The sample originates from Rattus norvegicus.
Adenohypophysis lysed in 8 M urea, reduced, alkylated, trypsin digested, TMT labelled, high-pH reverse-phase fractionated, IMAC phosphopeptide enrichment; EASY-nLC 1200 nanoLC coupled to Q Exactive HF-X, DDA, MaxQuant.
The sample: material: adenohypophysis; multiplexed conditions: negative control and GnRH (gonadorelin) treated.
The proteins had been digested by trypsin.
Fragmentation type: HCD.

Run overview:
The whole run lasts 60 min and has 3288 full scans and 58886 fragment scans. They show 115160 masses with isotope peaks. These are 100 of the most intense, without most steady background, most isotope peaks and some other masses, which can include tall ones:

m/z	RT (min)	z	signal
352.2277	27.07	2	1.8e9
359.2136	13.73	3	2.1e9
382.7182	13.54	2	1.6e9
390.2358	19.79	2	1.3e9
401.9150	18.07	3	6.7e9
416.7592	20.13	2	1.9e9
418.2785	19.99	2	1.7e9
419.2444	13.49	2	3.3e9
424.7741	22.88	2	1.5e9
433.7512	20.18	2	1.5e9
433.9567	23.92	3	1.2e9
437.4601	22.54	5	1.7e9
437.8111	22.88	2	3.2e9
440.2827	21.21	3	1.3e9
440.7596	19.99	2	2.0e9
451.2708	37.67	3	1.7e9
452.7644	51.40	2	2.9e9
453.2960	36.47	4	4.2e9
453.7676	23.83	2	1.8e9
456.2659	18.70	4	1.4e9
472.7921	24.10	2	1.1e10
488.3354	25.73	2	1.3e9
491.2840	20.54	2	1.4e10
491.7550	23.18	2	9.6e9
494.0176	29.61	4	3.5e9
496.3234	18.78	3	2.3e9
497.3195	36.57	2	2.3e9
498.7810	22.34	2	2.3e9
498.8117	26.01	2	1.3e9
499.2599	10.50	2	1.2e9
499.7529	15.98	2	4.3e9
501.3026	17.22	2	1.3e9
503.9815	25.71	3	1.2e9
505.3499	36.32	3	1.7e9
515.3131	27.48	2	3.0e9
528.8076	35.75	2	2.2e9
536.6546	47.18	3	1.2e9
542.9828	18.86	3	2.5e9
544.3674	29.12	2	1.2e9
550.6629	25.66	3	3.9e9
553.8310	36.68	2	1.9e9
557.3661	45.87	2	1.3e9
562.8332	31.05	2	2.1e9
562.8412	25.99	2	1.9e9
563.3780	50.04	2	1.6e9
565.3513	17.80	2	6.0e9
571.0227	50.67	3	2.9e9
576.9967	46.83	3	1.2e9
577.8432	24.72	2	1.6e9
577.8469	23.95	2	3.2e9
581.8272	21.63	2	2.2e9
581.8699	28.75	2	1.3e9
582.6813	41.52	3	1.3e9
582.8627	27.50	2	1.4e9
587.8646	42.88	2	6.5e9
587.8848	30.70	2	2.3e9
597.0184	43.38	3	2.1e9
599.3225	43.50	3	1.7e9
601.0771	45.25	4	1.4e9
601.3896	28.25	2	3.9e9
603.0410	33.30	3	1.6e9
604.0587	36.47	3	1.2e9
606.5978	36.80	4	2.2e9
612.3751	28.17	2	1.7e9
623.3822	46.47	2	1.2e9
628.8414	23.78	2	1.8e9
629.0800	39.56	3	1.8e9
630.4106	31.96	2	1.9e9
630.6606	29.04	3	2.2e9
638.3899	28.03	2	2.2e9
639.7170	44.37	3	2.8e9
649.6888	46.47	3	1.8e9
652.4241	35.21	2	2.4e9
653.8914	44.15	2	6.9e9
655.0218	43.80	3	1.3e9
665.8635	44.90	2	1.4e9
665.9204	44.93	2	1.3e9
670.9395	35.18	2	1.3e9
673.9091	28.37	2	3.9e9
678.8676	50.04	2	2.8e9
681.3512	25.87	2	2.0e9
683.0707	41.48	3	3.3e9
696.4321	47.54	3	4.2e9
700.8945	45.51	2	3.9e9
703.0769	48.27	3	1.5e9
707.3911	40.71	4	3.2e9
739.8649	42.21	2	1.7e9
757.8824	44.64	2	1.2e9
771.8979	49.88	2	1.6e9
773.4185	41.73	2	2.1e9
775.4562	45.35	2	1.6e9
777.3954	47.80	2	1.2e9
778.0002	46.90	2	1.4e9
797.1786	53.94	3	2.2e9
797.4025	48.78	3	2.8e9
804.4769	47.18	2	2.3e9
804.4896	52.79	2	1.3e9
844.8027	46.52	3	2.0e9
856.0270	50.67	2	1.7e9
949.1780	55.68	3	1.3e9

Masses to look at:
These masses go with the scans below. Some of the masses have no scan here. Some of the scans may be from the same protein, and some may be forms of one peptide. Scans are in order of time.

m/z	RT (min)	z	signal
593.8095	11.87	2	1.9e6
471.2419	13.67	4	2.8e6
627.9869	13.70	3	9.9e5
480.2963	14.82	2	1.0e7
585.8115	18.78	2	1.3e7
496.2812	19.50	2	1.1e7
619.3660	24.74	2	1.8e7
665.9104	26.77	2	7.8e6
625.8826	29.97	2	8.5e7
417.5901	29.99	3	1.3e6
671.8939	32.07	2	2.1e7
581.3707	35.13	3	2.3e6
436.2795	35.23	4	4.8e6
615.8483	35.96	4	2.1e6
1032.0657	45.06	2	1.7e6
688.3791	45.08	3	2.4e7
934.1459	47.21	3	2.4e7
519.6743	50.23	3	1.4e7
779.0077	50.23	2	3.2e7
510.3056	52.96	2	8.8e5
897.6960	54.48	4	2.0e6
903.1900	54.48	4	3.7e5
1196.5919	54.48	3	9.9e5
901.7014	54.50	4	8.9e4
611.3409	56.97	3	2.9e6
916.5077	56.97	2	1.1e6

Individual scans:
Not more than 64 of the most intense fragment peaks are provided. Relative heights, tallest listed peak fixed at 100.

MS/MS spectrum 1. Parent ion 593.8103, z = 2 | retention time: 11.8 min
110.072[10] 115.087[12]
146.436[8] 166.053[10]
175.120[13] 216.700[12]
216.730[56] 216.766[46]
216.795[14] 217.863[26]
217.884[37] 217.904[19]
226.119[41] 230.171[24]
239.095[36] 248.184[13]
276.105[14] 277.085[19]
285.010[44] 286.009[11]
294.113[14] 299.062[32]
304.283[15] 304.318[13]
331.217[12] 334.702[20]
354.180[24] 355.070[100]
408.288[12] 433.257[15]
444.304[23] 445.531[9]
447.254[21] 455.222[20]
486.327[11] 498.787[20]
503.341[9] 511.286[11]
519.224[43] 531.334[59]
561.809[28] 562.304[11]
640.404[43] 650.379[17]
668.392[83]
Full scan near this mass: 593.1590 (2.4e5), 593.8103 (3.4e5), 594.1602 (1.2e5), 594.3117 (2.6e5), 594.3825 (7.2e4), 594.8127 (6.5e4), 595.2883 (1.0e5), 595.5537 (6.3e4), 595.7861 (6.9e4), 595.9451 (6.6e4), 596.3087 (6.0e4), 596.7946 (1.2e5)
Possible identities: {"(+229.16)-TLSHPQQM(+15.99)": 0.99}
Assignments: 110.072 -> imm(H); 166.053 -> y1; 230.171 -> intact tag; 277.085 -> y2-17; 294.113 -> y2; 331.217 -> b1; 334.702 -> b4^2; 354.180 -> internal-PQQ; 444.304 -> b2; 447.254 -> b6^2; 455.222 -> y4-64; 503.341 -> a3; 511.286 -> b7^2; 519.224 -> y4; 531.334 -> b3; 561.809 -> prec-64^2; 650.379 -> b4-18; 668.392 -> b4

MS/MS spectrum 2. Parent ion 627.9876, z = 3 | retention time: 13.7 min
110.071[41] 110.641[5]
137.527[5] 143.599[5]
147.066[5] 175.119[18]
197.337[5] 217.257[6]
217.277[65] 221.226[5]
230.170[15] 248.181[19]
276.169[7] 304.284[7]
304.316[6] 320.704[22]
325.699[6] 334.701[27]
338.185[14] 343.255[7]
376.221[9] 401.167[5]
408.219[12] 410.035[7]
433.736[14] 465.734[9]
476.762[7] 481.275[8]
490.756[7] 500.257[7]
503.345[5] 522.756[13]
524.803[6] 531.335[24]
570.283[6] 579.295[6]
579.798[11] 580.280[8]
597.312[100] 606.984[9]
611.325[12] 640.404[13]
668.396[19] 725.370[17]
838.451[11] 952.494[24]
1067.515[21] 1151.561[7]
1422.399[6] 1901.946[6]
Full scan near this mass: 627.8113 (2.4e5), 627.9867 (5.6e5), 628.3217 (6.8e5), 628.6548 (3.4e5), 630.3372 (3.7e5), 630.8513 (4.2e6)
Possible identities: {"(+229.16)-LTSHM(+15.99)N(+0.98)NLQPSHTR": 0.99}
Assignments: 110.071 -> imm(H); 175.119 -> y1; 230.170 -> intact tag; 276.169 -> y2; 325.699 -> b4-18^2; 334.701 -> b4^2; 343.255 -> b1; 408.219 -> b5^2; 465.734 -> b6^2; 500.257 -> y4; 503.345 -> a3; 522.756 -> b7^2; 531.335 -> b3; 570.283 -> b8-18^2; 579.295 -> b8^2; 580.280 -> y5-17; 597.312 -> y5; 668.396 -> b4; 725.370 -> y6; 838.451 -> y7; 952.494 -> y8; 1067.515 -> y9

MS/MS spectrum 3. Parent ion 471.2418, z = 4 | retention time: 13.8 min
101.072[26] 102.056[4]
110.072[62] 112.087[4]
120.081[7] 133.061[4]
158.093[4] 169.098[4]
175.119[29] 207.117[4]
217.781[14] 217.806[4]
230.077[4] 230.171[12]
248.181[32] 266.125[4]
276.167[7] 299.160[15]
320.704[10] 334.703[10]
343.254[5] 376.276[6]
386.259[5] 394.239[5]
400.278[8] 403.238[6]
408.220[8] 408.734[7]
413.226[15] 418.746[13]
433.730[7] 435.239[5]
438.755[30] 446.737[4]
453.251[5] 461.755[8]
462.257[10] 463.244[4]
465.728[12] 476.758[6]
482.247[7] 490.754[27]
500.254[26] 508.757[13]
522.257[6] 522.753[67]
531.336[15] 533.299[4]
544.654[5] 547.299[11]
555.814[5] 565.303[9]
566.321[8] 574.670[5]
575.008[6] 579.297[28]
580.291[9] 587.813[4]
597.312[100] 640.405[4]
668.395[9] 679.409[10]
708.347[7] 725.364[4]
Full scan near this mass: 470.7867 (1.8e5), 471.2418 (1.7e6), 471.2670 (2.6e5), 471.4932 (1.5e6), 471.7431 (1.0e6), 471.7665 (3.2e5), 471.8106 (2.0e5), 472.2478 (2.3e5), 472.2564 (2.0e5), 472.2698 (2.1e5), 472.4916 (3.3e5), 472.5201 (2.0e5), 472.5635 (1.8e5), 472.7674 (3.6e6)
The same neutral mass as scan 2, in a different charge state and at about the same time. Recurring here: scan 2's b6^2, b7^2, b8^2, y1, y2, y4, y5 and y6.
Possible identities: {"(+229.16)-LTSHM(+15.99)N(+0.98)NLQPSHTR": 0.85, "(+229.16)-LTSHM(+15.99)NN(+0.98)LQPSHTR": 0.15}
These differ only in where the modification sits.
Assignments (top candidate): 101.072 -> imm(Q); 110.072 -> imm(H); 112.087 -> imm(R-17); 158.093 -> y1-17; 175.119 -> y1; 207.117 -> y3^2; 230.077 -> internal-N(+0.98)N; 230.171 -> intact tag; 276.167 -> y2; 299.160 -> y5^2; 334.703 -> b4^2; 343.254 -> b1; 408.220 -> b5^2; 413.226 -> y3; 453.251 -> internal-NLQP; 465.728 -> b6^2; 476.758 -> y8^2; 482.247 -> y4-18; 500.254 -> y4; 522.753 -> b7^2; 531.336 -> b3; 579.297 -> b8^2; 580.291 -> y5-17; 597.312 -> y5; 668.395 -> b4; 708.347 -> y6-17; 725.364 -> y6

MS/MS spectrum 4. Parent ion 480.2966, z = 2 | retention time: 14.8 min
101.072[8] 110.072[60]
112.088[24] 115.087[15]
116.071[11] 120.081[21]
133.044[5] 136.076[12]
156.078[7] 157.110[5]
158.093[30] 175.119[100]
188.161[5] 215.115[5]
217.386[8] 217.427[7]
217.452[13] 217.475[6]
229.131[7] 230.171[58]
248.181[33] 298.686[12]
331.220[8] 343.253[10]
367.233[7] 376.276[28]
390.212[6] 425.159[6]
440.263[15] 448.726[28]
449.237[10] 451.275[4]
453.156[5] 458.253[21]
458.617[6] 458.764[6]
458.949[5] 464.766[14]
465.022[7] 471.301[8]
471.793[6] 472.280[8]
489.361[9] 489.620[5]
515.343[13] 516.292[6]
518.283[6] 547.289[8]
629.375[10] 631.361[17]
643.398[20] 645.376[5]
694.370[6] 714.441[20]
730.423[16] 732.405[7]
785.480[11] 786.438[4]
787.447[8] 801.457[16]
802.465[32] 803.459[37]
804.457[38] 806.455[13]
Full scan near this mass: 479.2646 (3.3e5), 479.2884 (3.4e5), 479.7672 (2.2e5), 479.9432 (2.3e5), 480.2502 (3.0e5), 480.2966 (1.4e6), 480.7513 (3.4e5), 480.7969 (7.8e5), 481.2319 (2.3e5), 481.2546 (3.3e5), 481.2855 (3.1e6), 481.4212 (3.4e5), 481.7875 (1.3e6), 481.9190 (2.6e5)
Possible identities: {"(+229.16)-TLAQAAR": 0.98}
Assignments: 101.072 -> imm(Q); 112.088 -> imm(R-17); 157.110 -> y1-18; 158.093 -> y1-17; 175.119 -> y1; 229.131 -> y2-17; 230.171 -> intact tag; 331.220 -> b1; 471.301 -> prec-18^2; 471.793 -> prec-17^2; 515.343 -> b3; 516.292 -> y5; 629.375 -> y6; 643.398 -> b4; 714.441 -> b5; 785.480 -> b6

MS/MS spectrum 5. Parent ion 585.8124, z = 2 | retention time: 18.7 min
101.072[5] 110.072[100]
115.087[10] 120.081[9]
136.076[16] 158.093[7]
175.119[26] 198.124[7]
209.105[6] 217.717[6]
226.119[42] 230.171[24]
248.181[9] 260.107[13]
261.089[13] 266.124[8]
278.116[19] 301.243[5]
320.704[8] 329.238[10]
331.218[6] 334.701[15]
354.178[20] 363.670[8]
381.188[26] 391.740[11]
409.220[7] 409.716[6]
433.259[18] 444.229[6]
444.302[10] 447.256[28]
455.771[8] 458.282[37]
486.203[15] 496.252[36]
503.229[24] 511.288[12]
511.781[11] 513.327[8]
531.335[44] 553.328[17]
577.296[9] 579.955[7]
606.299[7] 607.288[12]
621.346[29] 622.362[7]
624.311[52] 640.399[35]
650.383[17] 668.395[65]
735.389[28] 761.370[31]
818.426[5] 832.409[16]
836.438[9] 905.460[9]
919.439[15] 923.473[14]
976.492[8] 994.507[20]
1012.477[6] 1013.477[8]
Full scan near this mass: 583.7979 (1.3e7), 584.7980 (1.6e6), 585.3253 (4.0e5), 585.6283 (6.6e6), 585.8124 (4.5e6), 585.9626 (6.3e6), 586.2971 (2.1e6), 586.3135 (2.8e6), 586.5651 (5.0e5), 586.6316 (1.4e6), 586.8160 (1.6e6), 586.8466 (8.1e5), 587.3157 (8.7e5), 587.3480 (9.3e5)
Against scan 1, this peptide measures about 16.00 Da lighter. Shared peaks include scan 1's b1, b2, b3, b4, b4^2, b6^2 and b7^2. Moved by the same mass: that scan's y2 to 278.116, y4 to 503.229.
Possible identities: {"(+229.16)-TLSHPQQM": 0.98}
Assignments: 101.072 -> imm(Q); 110.072 -> imm(H); 230.171 -> intact tag; 260.107 -> y2-18; 261.089 -> y2-17; 278.116 -> y2; 331.218 -> b1; 334.701 -> b4^2; 354.178 -> internal-PQQ; 444.302 -> b2; 447.256 -> b6^2; 486.203 -> y4-17; 503.229 -> y4; 511.288 -> b7^2; 513.327 -> b3-18; 531.335 -> b3; 577.296 -> prec-17^2; 640.399 -> a4; 650.383 -> b4-18; 668.395 -> b4

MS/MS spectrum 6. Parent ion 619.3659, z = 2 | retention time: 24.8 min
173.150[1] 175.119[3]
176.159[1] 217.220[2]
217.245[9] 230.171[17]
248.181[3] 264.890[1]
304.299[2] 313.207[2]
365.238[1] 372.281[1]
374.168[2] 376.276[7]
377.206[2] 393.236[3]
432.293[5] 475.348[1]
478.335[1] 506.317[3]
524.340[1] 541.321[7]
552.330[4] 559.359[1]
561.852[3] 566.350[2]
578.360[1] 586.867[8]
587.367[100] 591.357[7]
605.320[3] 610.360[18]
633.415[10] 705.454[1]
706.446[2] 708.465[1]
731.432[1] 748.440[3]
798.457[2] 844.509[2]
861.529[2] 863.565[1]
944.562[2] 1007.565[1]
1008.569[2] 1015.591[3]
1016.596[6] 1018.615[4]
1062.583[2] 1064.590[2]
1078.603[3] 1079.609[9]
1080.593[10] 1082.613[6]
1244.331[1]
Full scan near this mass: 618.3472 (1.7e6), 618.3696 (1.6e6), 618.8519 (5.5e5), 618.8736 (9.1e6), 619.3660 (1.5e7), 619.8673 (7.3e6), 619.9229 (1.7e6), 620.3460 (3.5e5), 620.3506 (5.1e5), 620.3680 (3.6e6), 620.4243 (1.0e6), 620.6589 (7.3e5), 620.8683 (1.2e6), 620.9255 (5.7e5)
Possible identities: {"(+229.16)-M(+15.99)LDGTVK(+229.16)": 0.99}
Assignments: 230.171 -> intact tag; 376.276 -> y1; 377.206 -> b1; 475.348 -> y2; 541.321 -> b3-64; 559.359 -> y3-17; 587.367 -> prec-64^2; 605.320 -> b3; 610.360 -> prec-18^2; 633.415 -> y4; 748.440 -> y5; 798.457 -> b6-64; 844.509 -> y6-17; 861.529 -> y6

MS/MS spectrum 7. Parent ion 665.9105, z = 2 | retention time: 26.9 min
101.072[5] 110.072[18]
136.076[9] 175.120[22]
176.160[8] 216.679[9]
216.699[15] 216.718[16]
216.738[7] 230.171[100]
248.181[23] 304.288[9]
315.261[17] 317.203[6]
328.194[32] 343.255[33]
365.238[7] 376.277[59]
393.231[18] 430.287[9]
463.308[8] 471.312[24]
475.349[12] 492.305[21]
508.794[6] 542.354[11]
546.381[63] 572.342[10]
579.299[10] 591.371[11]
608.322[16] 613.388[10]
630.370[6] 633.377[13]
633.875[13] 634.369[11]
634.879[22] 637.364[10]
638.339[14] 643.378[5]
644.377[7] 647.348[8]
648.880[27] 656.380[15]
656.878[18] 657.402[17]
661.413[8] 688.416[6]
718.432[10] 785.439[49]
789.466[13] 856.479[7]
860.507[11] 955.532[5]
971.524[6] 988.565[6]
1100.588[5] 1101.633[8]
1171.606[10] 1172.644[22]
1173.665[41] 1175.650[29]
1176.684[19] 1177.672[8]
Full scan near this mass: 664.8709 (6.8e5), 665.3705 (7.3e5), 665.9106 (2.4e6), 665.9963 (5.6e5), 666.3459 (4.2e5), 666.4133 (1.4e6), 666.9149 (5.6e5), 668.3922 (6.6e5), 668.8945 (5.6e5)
Possible identities: {"(+229.16)-LQAAGN(+0.98)AVK(+229.16)": 0.99}
Assignments: 101.072 -> imm(Q); 230.171 -> intact tag; 315.261 -> a1; 343.255 -> b1; 376.277 -> y1; 471.312 -> b2; 475.349 -> y2; 542.354 -> b3; 546.381 -> y3; 613.388 -> b4; 644.377 -> y4-17; 657.402 -> prec-17^2; 661.413 -> y4; 718.432 -> y5; 785.439 -> b6; 789.466 -> y6; 856.479 -> b7; 860.507 -> y7; 955.532 -> b8; 971.524 -> y8-17; 988.565 -> y8

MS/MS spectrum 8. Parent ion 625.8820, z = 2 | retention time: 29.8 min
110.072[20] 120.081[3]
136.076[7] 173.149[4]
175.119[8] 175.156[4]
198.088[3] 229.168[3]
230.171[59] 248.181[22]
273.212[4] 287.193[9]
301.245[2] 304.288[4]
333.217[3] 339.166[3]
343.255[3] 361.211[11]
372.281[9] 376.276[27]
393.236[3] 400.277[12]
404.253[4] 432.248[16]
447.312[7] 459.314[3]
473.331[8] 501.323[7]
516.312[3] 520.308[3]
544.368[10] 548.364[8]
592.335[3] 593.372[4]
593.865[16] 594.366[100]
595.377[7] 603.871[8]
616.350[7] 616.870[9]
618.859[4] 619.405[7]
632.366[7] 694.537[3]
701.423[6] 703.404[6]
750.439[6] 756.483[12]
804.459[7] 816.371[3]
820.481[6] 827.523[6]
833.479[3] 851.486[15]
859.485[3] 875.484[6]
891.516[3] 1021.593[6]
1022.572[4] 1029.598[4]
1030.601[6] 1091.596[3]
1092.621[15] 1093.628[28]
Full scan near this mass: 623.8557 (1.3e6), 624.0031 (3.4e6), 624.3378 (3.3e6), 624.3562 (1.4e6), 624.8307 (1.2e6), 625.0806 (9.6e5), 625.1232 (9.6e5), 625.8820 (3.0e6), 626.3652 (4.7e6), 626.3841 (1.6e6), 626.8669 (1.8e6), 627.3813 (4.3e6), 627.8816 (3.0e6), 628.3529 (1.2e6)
Possible identities: {"(+229.16)-GITMATAK(+229.16)": 0.99}
Assignments: 230.171 -> intact tag; 287.193 -> b1; 372.281 -> a2; 376.276 -> y1; 400.277 -> b2; 447.312 -> y2; 473.331 -> a3; 501.323 -> b3; 548.364 -> y3; 616.870 -> prec-18^2; 619.405 -> y4; 632.366 -> b4; 703.404 -> b5; 750.439 -> y5; 804.459 -> b6; 833.479 -> y6-18; 851.486 -> y6; 875.484 -> b7

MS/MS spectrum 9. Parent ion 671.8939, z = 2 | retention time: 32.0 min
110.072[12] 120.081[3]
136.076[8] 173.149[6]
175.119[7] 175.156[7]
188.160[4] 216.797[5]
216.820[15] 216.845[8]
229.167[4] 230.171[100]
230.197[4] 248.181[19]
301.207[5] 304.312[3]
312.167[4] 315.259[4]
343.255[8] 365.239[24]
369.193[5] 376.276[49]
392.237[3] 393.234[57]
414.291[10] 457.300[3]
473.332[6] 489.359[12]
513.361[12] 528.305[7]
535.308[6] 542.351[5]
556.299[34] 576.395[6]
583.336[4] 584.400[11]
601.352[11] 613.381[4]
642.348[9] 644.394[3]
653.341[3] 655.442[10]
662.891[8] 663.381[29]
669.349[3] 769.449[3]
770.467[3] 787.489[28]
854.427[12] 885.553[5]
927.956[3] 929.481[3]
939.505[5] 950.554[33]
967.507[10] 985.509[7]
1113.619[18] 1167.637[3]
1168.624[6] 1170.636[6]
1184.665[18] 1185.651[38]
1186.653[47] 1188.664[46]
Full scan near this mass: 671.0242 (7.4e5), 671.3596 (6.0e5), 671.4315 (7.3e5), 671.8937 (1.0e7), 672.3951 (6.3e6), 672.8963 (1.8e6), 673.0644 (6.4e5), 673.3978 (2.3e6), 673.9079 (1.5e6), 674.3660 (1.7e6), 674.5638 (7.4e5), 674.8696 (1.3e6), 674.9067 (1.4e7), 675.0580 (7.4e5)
Possible identities: {"(+229.16)-YYNPSLK(+229.16)": 0.35, "(+229.16)-YYPNSLK(+229.16)": 0.25}
More than one peptide fits the precursor and some of the fragments.
Assignments (top candidate): 136.076 -> imm(Y); 230.171 -> intact tag; 365.239 -> a1; 376.276 -> y1; 393.234 -> b1; 489.359 -> y2; 528.305 -> a2; 556.299 -> b2; 576.395 -> y3; 642.348 -> a3; 655.442 -> y4-18; 662.891 -> prec-18^2; 663.381 -> prec-17^2; 770.467 -> y5-17; 787.489 -> y5; 854.427 -> b5; 950.554 -> y6; 967.507 -> b6

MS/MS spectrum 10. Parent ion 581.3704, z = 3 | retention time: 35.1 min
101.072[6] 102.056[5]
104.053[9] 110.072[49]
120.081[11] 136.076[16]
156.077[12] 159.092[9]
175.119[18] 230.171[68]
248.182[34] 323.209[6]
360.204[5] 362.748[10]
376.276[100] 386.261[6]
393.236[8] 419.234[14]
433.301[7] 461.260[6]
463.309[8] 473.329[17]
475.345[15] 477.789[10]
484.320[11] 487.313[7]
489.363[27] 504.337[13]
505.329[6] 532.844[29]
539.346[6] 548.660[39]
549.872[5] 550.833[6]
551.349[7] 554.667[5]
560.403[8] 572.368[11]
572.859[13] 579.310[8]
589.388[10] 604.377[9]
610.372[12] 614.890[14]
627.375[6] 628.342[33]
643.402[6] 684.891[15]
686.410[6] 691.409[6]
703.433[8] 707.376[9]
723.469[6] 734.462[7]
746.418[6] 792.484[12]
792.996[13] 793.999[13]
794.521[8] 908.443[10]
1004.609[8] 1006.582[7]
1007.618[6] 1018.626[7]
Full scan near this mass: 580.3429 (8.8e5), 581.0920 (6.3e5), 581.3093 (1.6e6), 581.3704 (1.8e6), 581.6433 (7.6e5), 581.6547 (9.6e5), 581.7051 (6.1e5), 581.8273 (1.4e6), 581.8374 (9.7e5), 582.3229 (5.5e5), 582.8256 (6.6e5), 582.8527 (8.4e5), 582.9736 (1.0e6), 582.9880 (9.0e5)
Possible identities: {"(+229.16)-HK(+229.16)PGFLDLK(+229.16)": 0.90}
Assignments: 110.072 -> imm(H); 120.081 -> imm(F); 230.171 -> intact tag; 362.748 -> b2^2; 376.276 -> y1; 489.363 -> y2; 604.377 -> y3; 627.375 -> b7^2; 1007.618 -> b5-18; 1018.626 -> y7

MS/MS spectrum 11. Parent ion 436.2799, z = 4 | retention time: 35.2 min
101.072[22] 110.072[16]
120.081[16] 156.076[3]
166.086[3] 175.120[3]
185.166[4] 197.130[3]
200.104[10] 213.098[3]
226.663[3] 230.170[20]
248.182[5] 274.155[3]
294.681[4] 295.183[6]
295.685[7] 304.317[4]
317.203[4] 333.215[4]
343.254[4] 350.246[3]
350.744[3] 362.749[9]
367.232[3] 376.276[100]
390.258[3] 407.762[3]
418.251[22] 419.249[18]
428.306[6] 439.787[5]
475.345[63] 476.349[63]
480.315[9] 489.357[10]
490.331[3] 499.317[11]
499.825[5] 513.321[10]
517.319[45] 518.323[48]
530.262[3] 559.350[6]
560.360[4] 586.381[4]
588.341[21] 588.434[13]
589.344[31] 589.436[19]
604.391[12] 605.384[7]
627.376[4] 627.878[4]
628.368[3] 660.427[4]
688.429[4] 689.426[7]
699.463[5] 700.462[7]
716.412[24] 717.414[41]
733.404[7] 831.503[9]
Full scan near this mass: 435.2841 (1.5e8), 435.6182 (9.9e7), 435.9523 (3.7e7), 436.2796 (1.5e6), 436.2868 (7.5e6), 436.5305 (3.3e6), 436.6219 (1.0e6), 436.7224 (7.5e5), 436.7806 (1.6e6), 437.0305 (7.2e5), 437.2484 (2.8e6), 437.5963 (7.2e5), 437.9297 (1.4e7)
The same neutral mass as scan 10, in a different charge state and at about the same time. Shared peaks include scan 10's b2^2, b7^2, y1, y2 and y3.
Possible identities: {"(+229.16)-HK(+229.16)PGFLDLK(+229.16)": 0.99}
Assignments: 110.072 -> imm(H); 120.081 -> imm(F); 230.170 -> intact tag; 362.749 -> b2^2; 367.232 -> b1; 376.276 -> y1; 439.787 -> b4^2; 489.357 -> y2; 513.321 -> b5^2; 530.262 -> internal-PGFLD; 586.381 -> y3-18; 604.391 -> y3; 627.376 -> b7^2; 627.878 -> b7^2 M+1; 688.429 -> y8^2; 699.463 -> y4-18

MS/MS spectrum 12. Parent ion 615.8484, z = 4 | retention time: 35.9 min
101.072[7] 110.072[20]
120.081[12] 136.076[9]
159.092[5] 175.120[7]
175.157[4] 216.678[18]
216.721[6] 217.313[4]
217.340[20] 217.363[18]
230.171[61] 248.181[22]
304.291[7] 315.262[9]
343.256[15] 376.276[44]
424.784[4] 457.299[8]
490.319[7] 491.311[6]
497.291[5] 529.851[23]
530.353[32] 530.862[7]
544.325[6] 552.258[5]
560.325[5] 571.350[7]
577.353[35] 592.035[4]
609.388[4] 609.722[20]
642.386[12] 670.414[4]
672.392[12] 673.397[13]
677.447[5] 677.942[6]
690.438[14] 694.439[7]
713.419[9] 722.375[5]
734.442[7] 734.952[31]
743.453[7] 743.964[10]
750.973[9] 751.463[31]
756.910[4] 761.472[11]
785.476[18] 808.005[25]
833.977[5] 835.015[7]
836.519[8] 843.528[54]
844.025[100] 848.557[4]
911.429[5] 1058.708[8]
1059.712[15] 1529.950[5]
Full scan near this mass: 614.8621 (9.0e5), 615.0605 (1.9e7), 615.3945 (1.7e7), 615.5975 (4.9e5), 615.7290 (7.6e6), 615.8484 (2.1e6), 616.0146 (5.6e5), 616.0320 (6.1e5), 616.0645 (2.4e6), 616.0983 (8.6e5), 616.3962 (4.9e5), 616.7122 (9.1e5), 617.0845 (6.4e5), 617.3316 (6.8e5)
Possible identities: {"(+229.16)-QAAAAATQTIAASQNAAISNK(+229.16) isolated at M+1": 0.90}
Assignments: 101.072 -> imm(Q); 230.171 -> intact tag; 376.276 -> y1; 490.319 -> y2; 560.325 -> y3-17; 571.350 -> b4; 577.353 -> y3; 642.386 -> b5; 690.438 -> y4; 713.419 -> b6; 743.453 -> y5-18; 761.472 -> y5

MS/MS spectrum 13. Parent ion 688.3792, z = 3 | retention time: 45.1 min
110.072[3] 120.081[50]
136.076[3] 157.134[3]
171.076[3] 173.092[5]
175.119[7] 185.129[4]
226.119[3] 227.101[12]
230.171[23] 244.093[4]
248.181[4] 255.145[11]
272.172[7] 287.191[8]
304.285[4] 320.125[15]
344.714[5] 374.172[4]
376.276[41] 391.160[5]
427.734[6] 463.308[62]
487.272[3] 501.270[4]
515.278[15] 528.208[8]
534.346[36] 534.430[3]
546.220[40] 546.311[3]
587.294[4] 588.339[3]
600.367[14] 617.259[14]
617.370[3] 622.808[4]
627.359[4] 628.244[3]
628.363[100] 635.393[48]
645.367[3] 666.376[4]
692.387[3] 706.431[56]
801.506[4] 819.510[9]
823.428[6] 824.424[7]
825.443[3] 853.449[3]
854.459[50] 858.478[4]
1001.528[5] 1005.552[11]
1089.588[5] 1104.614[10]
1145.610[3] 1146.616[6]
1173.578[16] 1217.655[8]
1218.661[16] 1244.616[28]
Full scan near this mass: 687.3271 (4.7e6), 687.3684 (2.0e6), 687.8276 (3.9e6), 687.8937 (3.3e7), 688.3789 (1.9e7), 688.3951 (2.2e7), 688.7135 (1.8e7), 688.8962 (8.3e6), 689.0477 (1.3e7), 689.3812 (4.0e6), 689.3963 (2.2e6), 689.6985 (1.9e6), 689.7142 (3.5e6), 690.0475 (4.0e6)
Possible identities: {"(+229.16)-NGNLPEFGDAIATASK(+229.16)": 0.99}
Assignments: 120.081 -> imm(F); 157.134 -> internal-AI-28; 173.092 -> internal-AT; 185.129 -> internal-AI; 227.101 -> internal-PE; 230.171 -> intact tag; 244.093 -> internal-GDA; 320.125 -> internal-FGD; 344.714 -> y5-18^2; 374.172 -> internal-PEF; 376.276 -> y1; 391.160 -> internal-FGDA; 463.308 -> y2; 515.278 -> b3; 534.346 -> y3; 546.220 -> internal-PEFGD; 600.367 -> a4; 617.259 -> internal-PEFGDA; 628.363 -> b4; 635.393 -> y4; 706.431 -> y5; 801.506 -> y6-18; 819.510 -> y6; 854.459 -> b6; 1001.528 -> b7; 1173.578 -> b9; 1244.616 -> b10

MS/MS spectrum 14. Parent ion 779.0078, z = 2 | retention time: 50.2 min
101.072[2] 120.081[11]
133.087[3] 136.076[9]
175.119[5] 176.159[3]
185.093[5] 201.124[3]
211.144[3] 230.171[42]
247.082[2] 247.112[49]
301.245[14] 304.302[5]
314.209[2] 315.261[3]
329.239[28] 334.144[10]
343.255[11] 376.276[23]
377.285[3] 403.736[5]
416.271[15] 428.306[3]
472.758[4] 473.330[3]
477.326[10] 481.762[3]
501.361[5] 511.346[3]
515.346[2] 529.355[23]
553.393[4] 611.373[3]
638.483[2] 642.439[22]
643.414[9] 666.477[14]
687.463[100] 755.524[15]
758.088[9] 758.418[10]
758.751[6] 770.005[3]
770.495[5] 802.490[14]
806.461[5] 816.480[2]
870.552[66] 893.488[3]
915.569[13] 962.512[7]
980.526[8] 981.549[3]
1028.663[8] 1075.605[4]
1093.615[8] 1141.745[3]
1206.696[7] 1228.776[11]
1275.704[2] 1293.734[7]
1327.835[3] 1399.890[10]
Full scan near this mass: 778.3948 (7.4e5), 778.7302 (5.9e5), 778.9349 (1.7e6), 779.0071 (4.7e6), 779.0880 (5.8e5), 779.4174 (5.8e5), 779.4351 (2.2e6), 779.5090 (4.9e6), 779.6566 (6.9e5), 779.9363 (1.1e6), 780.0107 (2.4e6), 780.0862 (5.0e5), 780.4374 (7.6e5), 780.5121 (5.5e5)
Possible identities: {"(+229.16)-VSIILDPLTK(+229.16)": 0.99}
Assignments: 201.124 -> internal-SI; 211.144 -> internal-PL; 230.171 -> intact tag; 301.245 -> a1; 314.209 -> internal-SII; 329.239 -> b1; 376.276 -> y1; 416.271 -> b2; 477.326 -> y2; 501.361 -> a3; 511.346 -> b3-18; 529.355 -> b3; 642.439 -> b4; 687.463 -> y4; 755.524 -> b5; 770.005 -> prec-18^2; 770.495 -> prec-17^2; 802.490 -> y5; 870.552 -> b6; 915.569 -> y6; 1028.663 -> y7; 1141.745 -> y8; 1228.776 -> y9

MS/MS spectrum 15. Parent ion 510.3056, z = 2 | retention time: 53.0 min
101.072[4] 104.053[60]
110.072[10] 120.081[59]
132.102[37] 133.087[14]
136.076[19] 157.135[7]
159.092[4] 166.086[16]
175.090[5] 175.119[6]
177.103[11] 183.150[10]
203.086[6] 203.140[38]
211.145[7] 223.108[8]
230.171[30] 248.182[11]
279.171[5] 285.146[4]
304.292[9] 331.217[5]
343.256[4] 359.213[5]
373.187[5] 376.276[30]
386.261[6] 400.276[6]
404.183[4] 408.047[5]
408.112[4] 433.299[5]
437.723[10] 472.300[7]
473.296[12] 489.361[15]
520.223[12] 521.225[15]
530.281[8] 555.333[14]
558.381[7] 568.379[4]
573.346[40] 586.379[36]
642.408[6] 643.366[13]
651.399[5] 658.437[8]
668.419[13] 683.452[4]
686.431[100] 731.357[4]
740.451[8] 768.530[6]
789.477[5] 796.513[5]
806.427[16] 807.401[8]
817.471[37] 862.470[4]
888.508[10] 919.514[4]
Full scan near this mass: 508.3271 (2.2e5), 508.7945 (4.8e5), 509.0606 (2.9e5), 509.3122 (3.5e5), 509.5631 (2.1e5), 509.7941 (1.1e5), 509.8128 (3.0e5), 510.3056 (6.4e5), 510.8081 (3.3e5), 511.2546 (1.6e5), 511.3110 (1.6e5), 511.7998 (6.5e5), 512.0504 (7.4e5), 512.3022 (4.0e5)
Possible identities: {"(+229.16)-ELTLMAL": 0.98}
Assignments: 104.053 -> imm(M); 132.102 -> y1; 175.090 -> internal-MA-28; 203.086 -> internal-MA; 203.140 -> y2; 230.171 -> intact tag; 331.217 -> a1; 359.213 -> b1; 472.300 -> b2; 555.333 -> b3-18; 573.346 -> b3; 658.437 -> a4; 668.419 -> b4-18; 686.431 -> b4; 789.477 -> a5; 817.471 -> b5; 888.508 -> b6

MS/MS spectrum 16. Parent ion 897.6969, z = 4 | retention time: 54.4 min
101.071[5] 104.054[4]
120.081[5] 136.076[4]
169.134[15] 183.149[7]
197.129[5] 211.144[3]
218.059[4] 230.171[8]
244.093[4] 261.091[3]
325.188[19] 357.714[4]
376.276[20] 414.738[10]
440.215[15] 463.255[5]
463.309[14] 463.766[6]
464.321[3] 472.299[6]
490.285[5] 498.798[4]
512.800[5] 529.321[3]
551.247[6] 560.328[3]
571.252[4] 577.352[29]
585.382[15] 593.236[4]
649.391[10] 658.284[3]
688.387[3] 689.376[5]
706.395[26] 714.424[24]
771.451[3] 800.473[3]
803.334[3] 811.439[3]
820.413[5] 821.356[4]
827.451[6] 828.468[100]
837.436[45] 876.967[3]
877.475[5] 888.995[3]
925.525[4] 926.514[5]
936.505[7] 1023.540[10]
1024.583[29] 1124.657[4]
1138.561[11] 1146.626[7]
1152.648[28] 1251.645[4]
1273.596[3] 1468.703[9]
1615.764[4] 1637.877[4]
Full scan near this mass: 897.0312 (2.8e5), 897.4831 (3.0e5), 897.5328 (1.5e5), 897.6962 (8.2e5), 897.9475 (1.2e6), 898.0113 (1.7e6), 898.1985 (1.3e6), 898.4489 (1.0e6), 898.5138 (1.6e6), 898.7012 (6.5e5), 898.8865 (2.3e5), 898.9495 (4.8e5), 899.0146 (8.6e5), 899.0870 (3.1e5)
Possible identities: {"(+229.16)-ELLENPVQPINDMSYFGC(+57.02)LDSVMENSK(+229.16)": 0.99}
Assignments: 101.071 -> imm(Q); 104.054 -> imm(M); 120.081 -> imm(F); 136.076 -> imm(Y); 169.134 -> internal-PV-28; 183.149 -> internal-PI-28; 197.129 -> internal-PV; 211.144 -> internal-PI; 218.059 -> internal-GC(+57.02); 230.171 -> intact tag; 244.093 -> internal-EN; 261.091 -> internal-ME; 325.188 -> internal-PVQ; 376.276 -> y1; 440.215 -> internal-ENPV; 463.309 -> y2; 472.299 -> b2; 560.328 -> y3-17; 571.252 -> internal-PINDM; 577.352 -> y3; 585.382 -> b3; 658.284 -> internal-PINDMS; 688.387 -> y4-18; 706.395 -> y4; 714.424 -> b4; 800.473 -> a5; 811.439 -> b5-17; 820.413 -> y5-17; 828.468 -> b5; 837.436 -> y5; 925.525 -> b6; 936.505 -> y6; 1023.540 -> y7; 1024.583 -> b7; 1124.657 -> a8; 1138.561 -> y8; 1152.648 -> b8; 1251.645 -> y9; 1468.703 -> y11; 1615.764 -> y12

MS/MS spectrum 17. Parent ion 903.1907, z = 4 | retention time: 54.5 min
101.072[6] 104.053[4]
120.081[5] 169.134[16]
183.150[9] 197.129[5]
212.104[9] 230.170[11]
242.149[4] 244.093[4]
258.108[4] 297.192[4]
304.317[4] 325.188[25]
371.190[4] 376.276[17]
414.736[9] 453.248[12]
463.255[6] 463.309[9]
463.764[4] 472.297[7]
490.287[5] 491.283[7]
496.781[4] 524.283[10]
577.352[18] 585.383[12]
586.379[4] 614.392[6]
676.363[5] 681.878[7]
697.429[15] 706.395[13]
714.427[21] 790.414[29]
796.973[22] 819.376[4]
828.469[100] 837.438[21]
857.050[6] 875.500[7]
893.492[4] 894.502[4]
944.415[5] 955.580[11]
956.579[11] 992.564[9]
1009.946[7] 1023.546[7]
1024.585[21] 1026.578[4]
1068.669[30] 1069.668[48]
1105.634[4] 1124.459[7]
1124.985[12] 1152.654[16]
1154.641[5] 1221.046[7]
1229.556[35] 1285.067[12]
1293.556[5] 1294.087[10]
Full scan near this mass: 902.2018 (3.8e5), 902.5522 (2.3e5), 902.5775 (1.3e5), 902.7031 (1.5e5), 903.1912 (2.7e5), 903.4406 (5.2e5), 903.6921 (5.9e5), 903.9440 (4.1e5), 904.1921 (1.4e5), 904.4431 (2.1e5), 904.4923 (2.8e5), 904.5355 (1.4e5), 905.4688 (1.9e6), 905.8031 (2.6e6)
Relative to scan 16, the neutral mass is about 21.98 Da heavier. The peaks in common include scan 16's b7, b8, y1, y2, y3, y4, y5 and y7.
Possible identities: {"(+229.16)-ELLENPVQPINDMSYFGC(+57.02)LDSVMENSK(+229.16), carrying a sodium ion in place of a proton (+21.982 Da) at an undetermined site": 0.90}
Assignments: 101.072 -> imm(Q); 104.053 -> imm(M); 120.081 -> imm(F); 169.134 -> internal-PV-28; 197.129 -> internal-PV; 212.104 -> internal-NP; 230.170 -> intact tag; 244.093 -> internal-EN; 325.188 -> internal-PVQ; 376.276 -> y1; 453.248 -> internal-QPIN; 463.309 -> y2; 472.297 -> b2; 577.352 -> y3; 585.383 -> b3; 706.395 -> y4; 714.427 -> b4; 819.376 -> y12^2; 828.469 -> b5; 837.438 -> y5; 944.415 -> y14^2; 1009.946 -> y15^2; 1023.546 -> y7; 1024.585 -> b7; 1152.654 -> b8; 1221.046 -> y19-17^2; 1229.556 -> y19^2; 1285.067 -> y20-17^2

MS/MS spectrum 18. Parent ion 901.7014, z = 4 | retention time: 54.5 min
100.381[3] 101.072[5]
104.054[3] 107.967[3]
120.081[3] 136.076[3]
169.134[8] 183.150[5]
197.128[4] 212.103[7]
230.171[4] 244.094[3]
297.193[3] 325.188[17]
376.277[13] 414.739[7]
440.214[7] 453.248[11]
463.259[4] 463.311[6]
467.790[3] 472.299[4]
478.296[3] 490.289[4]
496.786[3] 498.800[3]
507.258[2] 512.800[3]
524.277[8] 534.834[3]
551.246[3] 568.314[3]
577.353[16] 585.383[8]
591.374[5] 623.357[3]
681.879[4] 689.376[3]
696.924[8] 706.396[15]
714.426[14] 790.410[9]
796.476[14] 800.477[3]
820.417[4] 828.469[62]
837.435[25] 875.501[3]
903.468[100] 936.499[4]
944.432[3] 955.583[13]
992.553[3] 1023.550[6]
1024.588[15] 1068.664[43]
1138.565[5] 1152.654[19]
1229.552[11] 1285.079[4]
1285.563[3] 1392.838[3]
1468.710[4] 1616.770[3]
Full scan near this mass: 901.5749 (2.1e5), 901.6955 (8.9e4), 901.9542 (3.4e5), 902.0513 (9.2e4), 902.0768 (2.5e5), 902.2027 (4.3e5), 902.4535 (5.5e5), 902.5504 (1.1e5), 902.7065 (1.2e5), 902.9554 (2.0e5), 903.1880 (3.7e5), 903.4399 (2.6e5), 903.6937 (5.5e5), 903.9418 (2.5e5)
Relative to scan 16, the neutral mass is about 16.02 Da heavier. The peaks in common include that scan's y1, y2, y3, y4, y5, y6, y8 and y11.
Possible identities: {"(+229.16)-ELLENPVQPINDM(+15.99)SYFGC(+57.02)LDSVMENSK(+229.16)": 0.70, "(+229.16)-ELLENPVQP(+15.99)INDMSYFGC(+57.02)LDSVMENSK(+229.16)": 0.15}
These differ only in where the modification sits.
Assignments (top candidate): 101.072 -> imm(Q); 104.054 -> imm(M); 120.081 -> imm(F); 136.076 -> imm(Y); 230.171 -> intact tag; 325.188 -> internal-PVQ; 376.277 -> y1; 440.214 -> internal-ENPV; 453.248 -> internal-QPIN; 463.311 -> y2; 472.299 -> b2; 577.353 -> y3; 585.383 -> b3; 689.376 -> y4-17; 706.396 -> y4; 714.426 -> b4; 800.477 -> a5; 820.417 -> y5-17; 828.469 -> b5; 837.435 -> y5; 936.499 -> y6; 1024.588 -> b7; 1138.565 -> y8; 1152.654 -> b8; 1468.710 -> y11

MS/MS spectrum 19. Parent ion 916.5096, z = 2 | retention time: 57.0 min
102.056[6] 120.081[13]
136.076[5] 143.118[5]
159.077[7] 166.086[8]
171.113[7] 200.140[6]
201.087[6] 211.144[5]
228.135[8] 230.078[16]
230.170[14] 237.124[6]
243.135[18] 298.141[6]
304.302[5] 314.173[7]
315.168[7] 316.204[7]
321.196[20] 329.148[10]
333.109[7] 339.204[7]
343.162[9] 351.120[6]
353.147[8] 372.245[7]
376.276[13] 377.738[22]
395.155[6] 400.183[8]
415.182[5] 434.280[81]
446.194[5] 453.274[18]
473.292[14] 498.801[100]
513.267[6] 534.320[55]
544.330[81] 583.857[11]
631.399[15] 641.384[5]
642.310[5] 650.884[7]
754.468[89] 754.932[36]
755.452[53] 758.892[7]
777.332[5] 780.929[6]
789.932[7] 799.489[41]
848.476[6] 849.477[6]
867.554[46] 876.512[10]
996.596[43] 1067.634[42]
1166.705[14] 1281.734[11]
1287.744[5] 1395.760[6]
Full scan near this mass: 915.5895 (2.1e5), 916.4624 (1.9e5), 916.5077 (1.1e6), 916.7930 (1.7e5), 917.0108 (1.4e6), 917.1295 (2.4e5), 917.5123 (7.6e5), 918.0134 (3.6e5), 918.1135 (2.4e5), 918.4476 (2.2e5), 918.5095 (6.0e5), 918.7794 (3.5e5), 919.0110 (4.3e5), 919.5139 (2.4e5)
Possible identities: {"(+229.16)-AATAPLLEAVDNLSAF": 0.99}
Assignments: 102.056 -> imm(E); 120.081 -> imm(F); 166.086 -> y1; 230.170 -> intact tag; 237.124 -> y2; 314.173 -> internal-LEA; 315.168 -> internal-NLS; 329.148 -> internal-VDN; 343.162 -> internal-DNL; 372.245 -> b2; 400.183 -> internal-AVDN; 415.182 -> internal-EAVD; 453.274 -> internal-PLLE; 473.292 -> b3; 544.330 -> b4; 641.384 -> b5; 754.468 -> b6; 867.554 -> b7; 996.596 -> b8; 1067.634 -> b9; 1166.705 -> b10; 1281.734 -> b11; 1395.760 -> b12

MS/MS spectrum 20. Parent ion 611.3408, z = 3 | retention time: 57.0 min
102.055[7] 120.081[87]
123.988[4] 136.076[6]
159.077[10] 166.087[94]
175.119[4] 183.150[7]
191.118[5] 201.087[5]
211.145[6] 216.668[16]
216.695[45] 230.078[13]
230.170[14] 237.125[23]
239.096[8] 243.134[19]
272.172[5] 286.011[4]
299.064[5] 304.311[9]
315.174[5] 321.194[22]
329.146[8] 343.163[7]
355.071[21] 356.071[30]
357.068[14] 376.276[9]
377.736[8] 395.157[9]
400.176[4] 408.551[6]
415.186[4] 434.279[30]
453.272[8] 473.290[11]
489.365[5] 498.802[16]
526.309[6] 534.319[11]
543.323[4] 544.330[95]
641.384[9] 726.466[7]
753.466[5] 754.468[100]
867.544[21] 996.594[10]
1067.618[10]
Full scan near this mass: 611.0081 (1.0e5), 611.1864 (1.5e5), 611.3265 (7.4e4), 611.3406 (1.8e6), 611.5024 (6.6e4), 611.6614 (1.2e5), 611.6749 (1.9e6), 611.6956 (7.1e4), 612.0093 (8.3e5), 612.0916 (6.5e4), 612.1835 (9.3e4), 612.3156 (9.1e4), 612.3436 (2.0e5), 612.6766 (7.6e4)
The same neutral mass as scan 19, in a different charge state and at about the same time. Shared peaks include scan 19's b3, b4, b5, b6, b7, b8, y1 and y2.
Possible identities: {"(+229.16)-AATAPLLEAVDNLSAF": 0.99}
Assignments: 102.055 -> imm(E); 120.081 -> imm(F); 159.077 -> internal-SA; 166.087 -> y1; 183.150 -> internal-PL-28; 201.087 -> internal-EA; 211.145 -> internal-PL; 230.078 -> internal-DN; 230.170 -> intact tag; 237.125 -> y2; 243.134 -> internal-LE; 329.146 -> internal-VDN; 343.163 -> internal-DNL; 415.186 -> internal-EAVD; 453.272 -> internal-PLLE; 473.290 -> b3; 544.330 -> b4; 641.384 -> b5; 754.468 -> b6; 867.544 -> b7; 996.594 -> b8

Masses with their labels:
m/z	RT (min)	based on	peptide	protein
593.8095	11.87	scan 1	(+229.16)-TLSHPQQM(+15.99)	Tln1
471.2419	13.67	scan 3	(+229.16)-LTSHM(+15.99)N(+0.98)NLQPSHTR (site uncertain)	Mt-nd4
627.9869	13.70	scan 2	(+229.16)-LTSHM(+15.99)N(+0.98)NLQPSHTR	Mt-nd4
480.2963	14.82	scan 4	(+229.16)-TLAQAAR	a variant or close relative of Tln1
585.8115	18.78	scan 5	(+229.16)-TLSHPQQM	Tln1
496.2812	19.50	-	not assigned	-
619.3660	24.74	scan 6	(+229.16)-M(+15.99)LDGTVK(+229.16)	Tln1
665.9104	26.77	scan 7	(+229.16)-LQAAGN(+0.98)AVK(+229.16)	Tln1
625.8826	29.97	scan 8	(+229.16)-GITMATAK(+229.16)	Tln1
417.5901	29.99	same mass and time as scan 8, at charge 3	(+229.16)-GITMATAK(+229.16)	Tln1
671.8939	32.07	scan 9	(+229.16)-YYNPSLK(+229.16) (only a guess)	Igh-6, if the peptide is right
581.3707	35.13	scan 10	(+229.16)-HK(+229.16)PGFLDLK(+229.16)	a variant or close relative of Tln1
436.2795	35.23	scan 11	(+229.16)-HK(+229.16)PGFLDLK(+229.16)	a variant or close relative of Tln1
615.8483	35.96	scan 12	(+229.16)-QAAAAATQTIAASQNAAISNK(+229.16) isolated at M+1	a variant or close relative of Tln1
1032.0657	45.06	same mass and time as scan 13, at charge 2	(+229.16)-NGNLPEFGDAIATASK(+229.16)	Tln1
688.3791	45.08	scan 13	(+229.16)-NGNLPEFGDAIATASK(+229.16)	Tln1
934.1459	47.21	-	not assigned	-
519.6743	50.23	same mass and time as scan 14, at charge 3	(+229.16)-VSIILDPLTK(+229.16)	Mt-nd4
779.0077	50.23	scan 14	(+229.16)-VSIILDPLTK(+229.16)	Mt-nd4
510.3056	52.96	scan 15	(+229.16)-ELTLMAL	Mt-nd4
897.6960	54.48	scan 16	(+229.16)-ELLENPVQPINDMSYFGC(+57.02)LDSVMENSK(+229.16)	Tln1
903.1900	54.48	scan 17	(+229.16)-ELLENPVQPINDMSYFGC(+57.02)LDSVMENSK(+229.16) plus a sodium ion in place of a proton (+21.982 Da), site not determined	Tln1
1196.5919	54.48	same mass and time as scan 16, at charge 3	(+229.16)-ELLENPVQPINDMSYFGC(+57.02)LDSVMENSK(+229.16)	Tln1
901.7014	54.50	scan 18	(+229.16)-ELLENPVQPINDM(+15.99)SYFGC(+57.02)LDSVMENSK(+229.16) (site uncertain)	Tln1
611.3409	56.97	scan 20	(+229.16)-AATAPLLEAVDNLSAF	Tln1
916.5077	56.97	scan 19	(+229.16)-AATAPLLEAVDNLSAF	Tln1

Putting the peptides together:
- Scans 1, 4, 5, 6, 7, 8, 10, 11, 12, 13, 16, 17, 18, 19 and 20: 10 peptides of Talin 1 (Tln1, G3V852) or of its close relatives.
- Scans 2, 3, 14 and 15: 3 peptides of NADH-ubiquinone oxidoreductase chain 4 (Mt-nd4, P05508). These scans cover residues 246-255 and 419-439 of its 459 residues.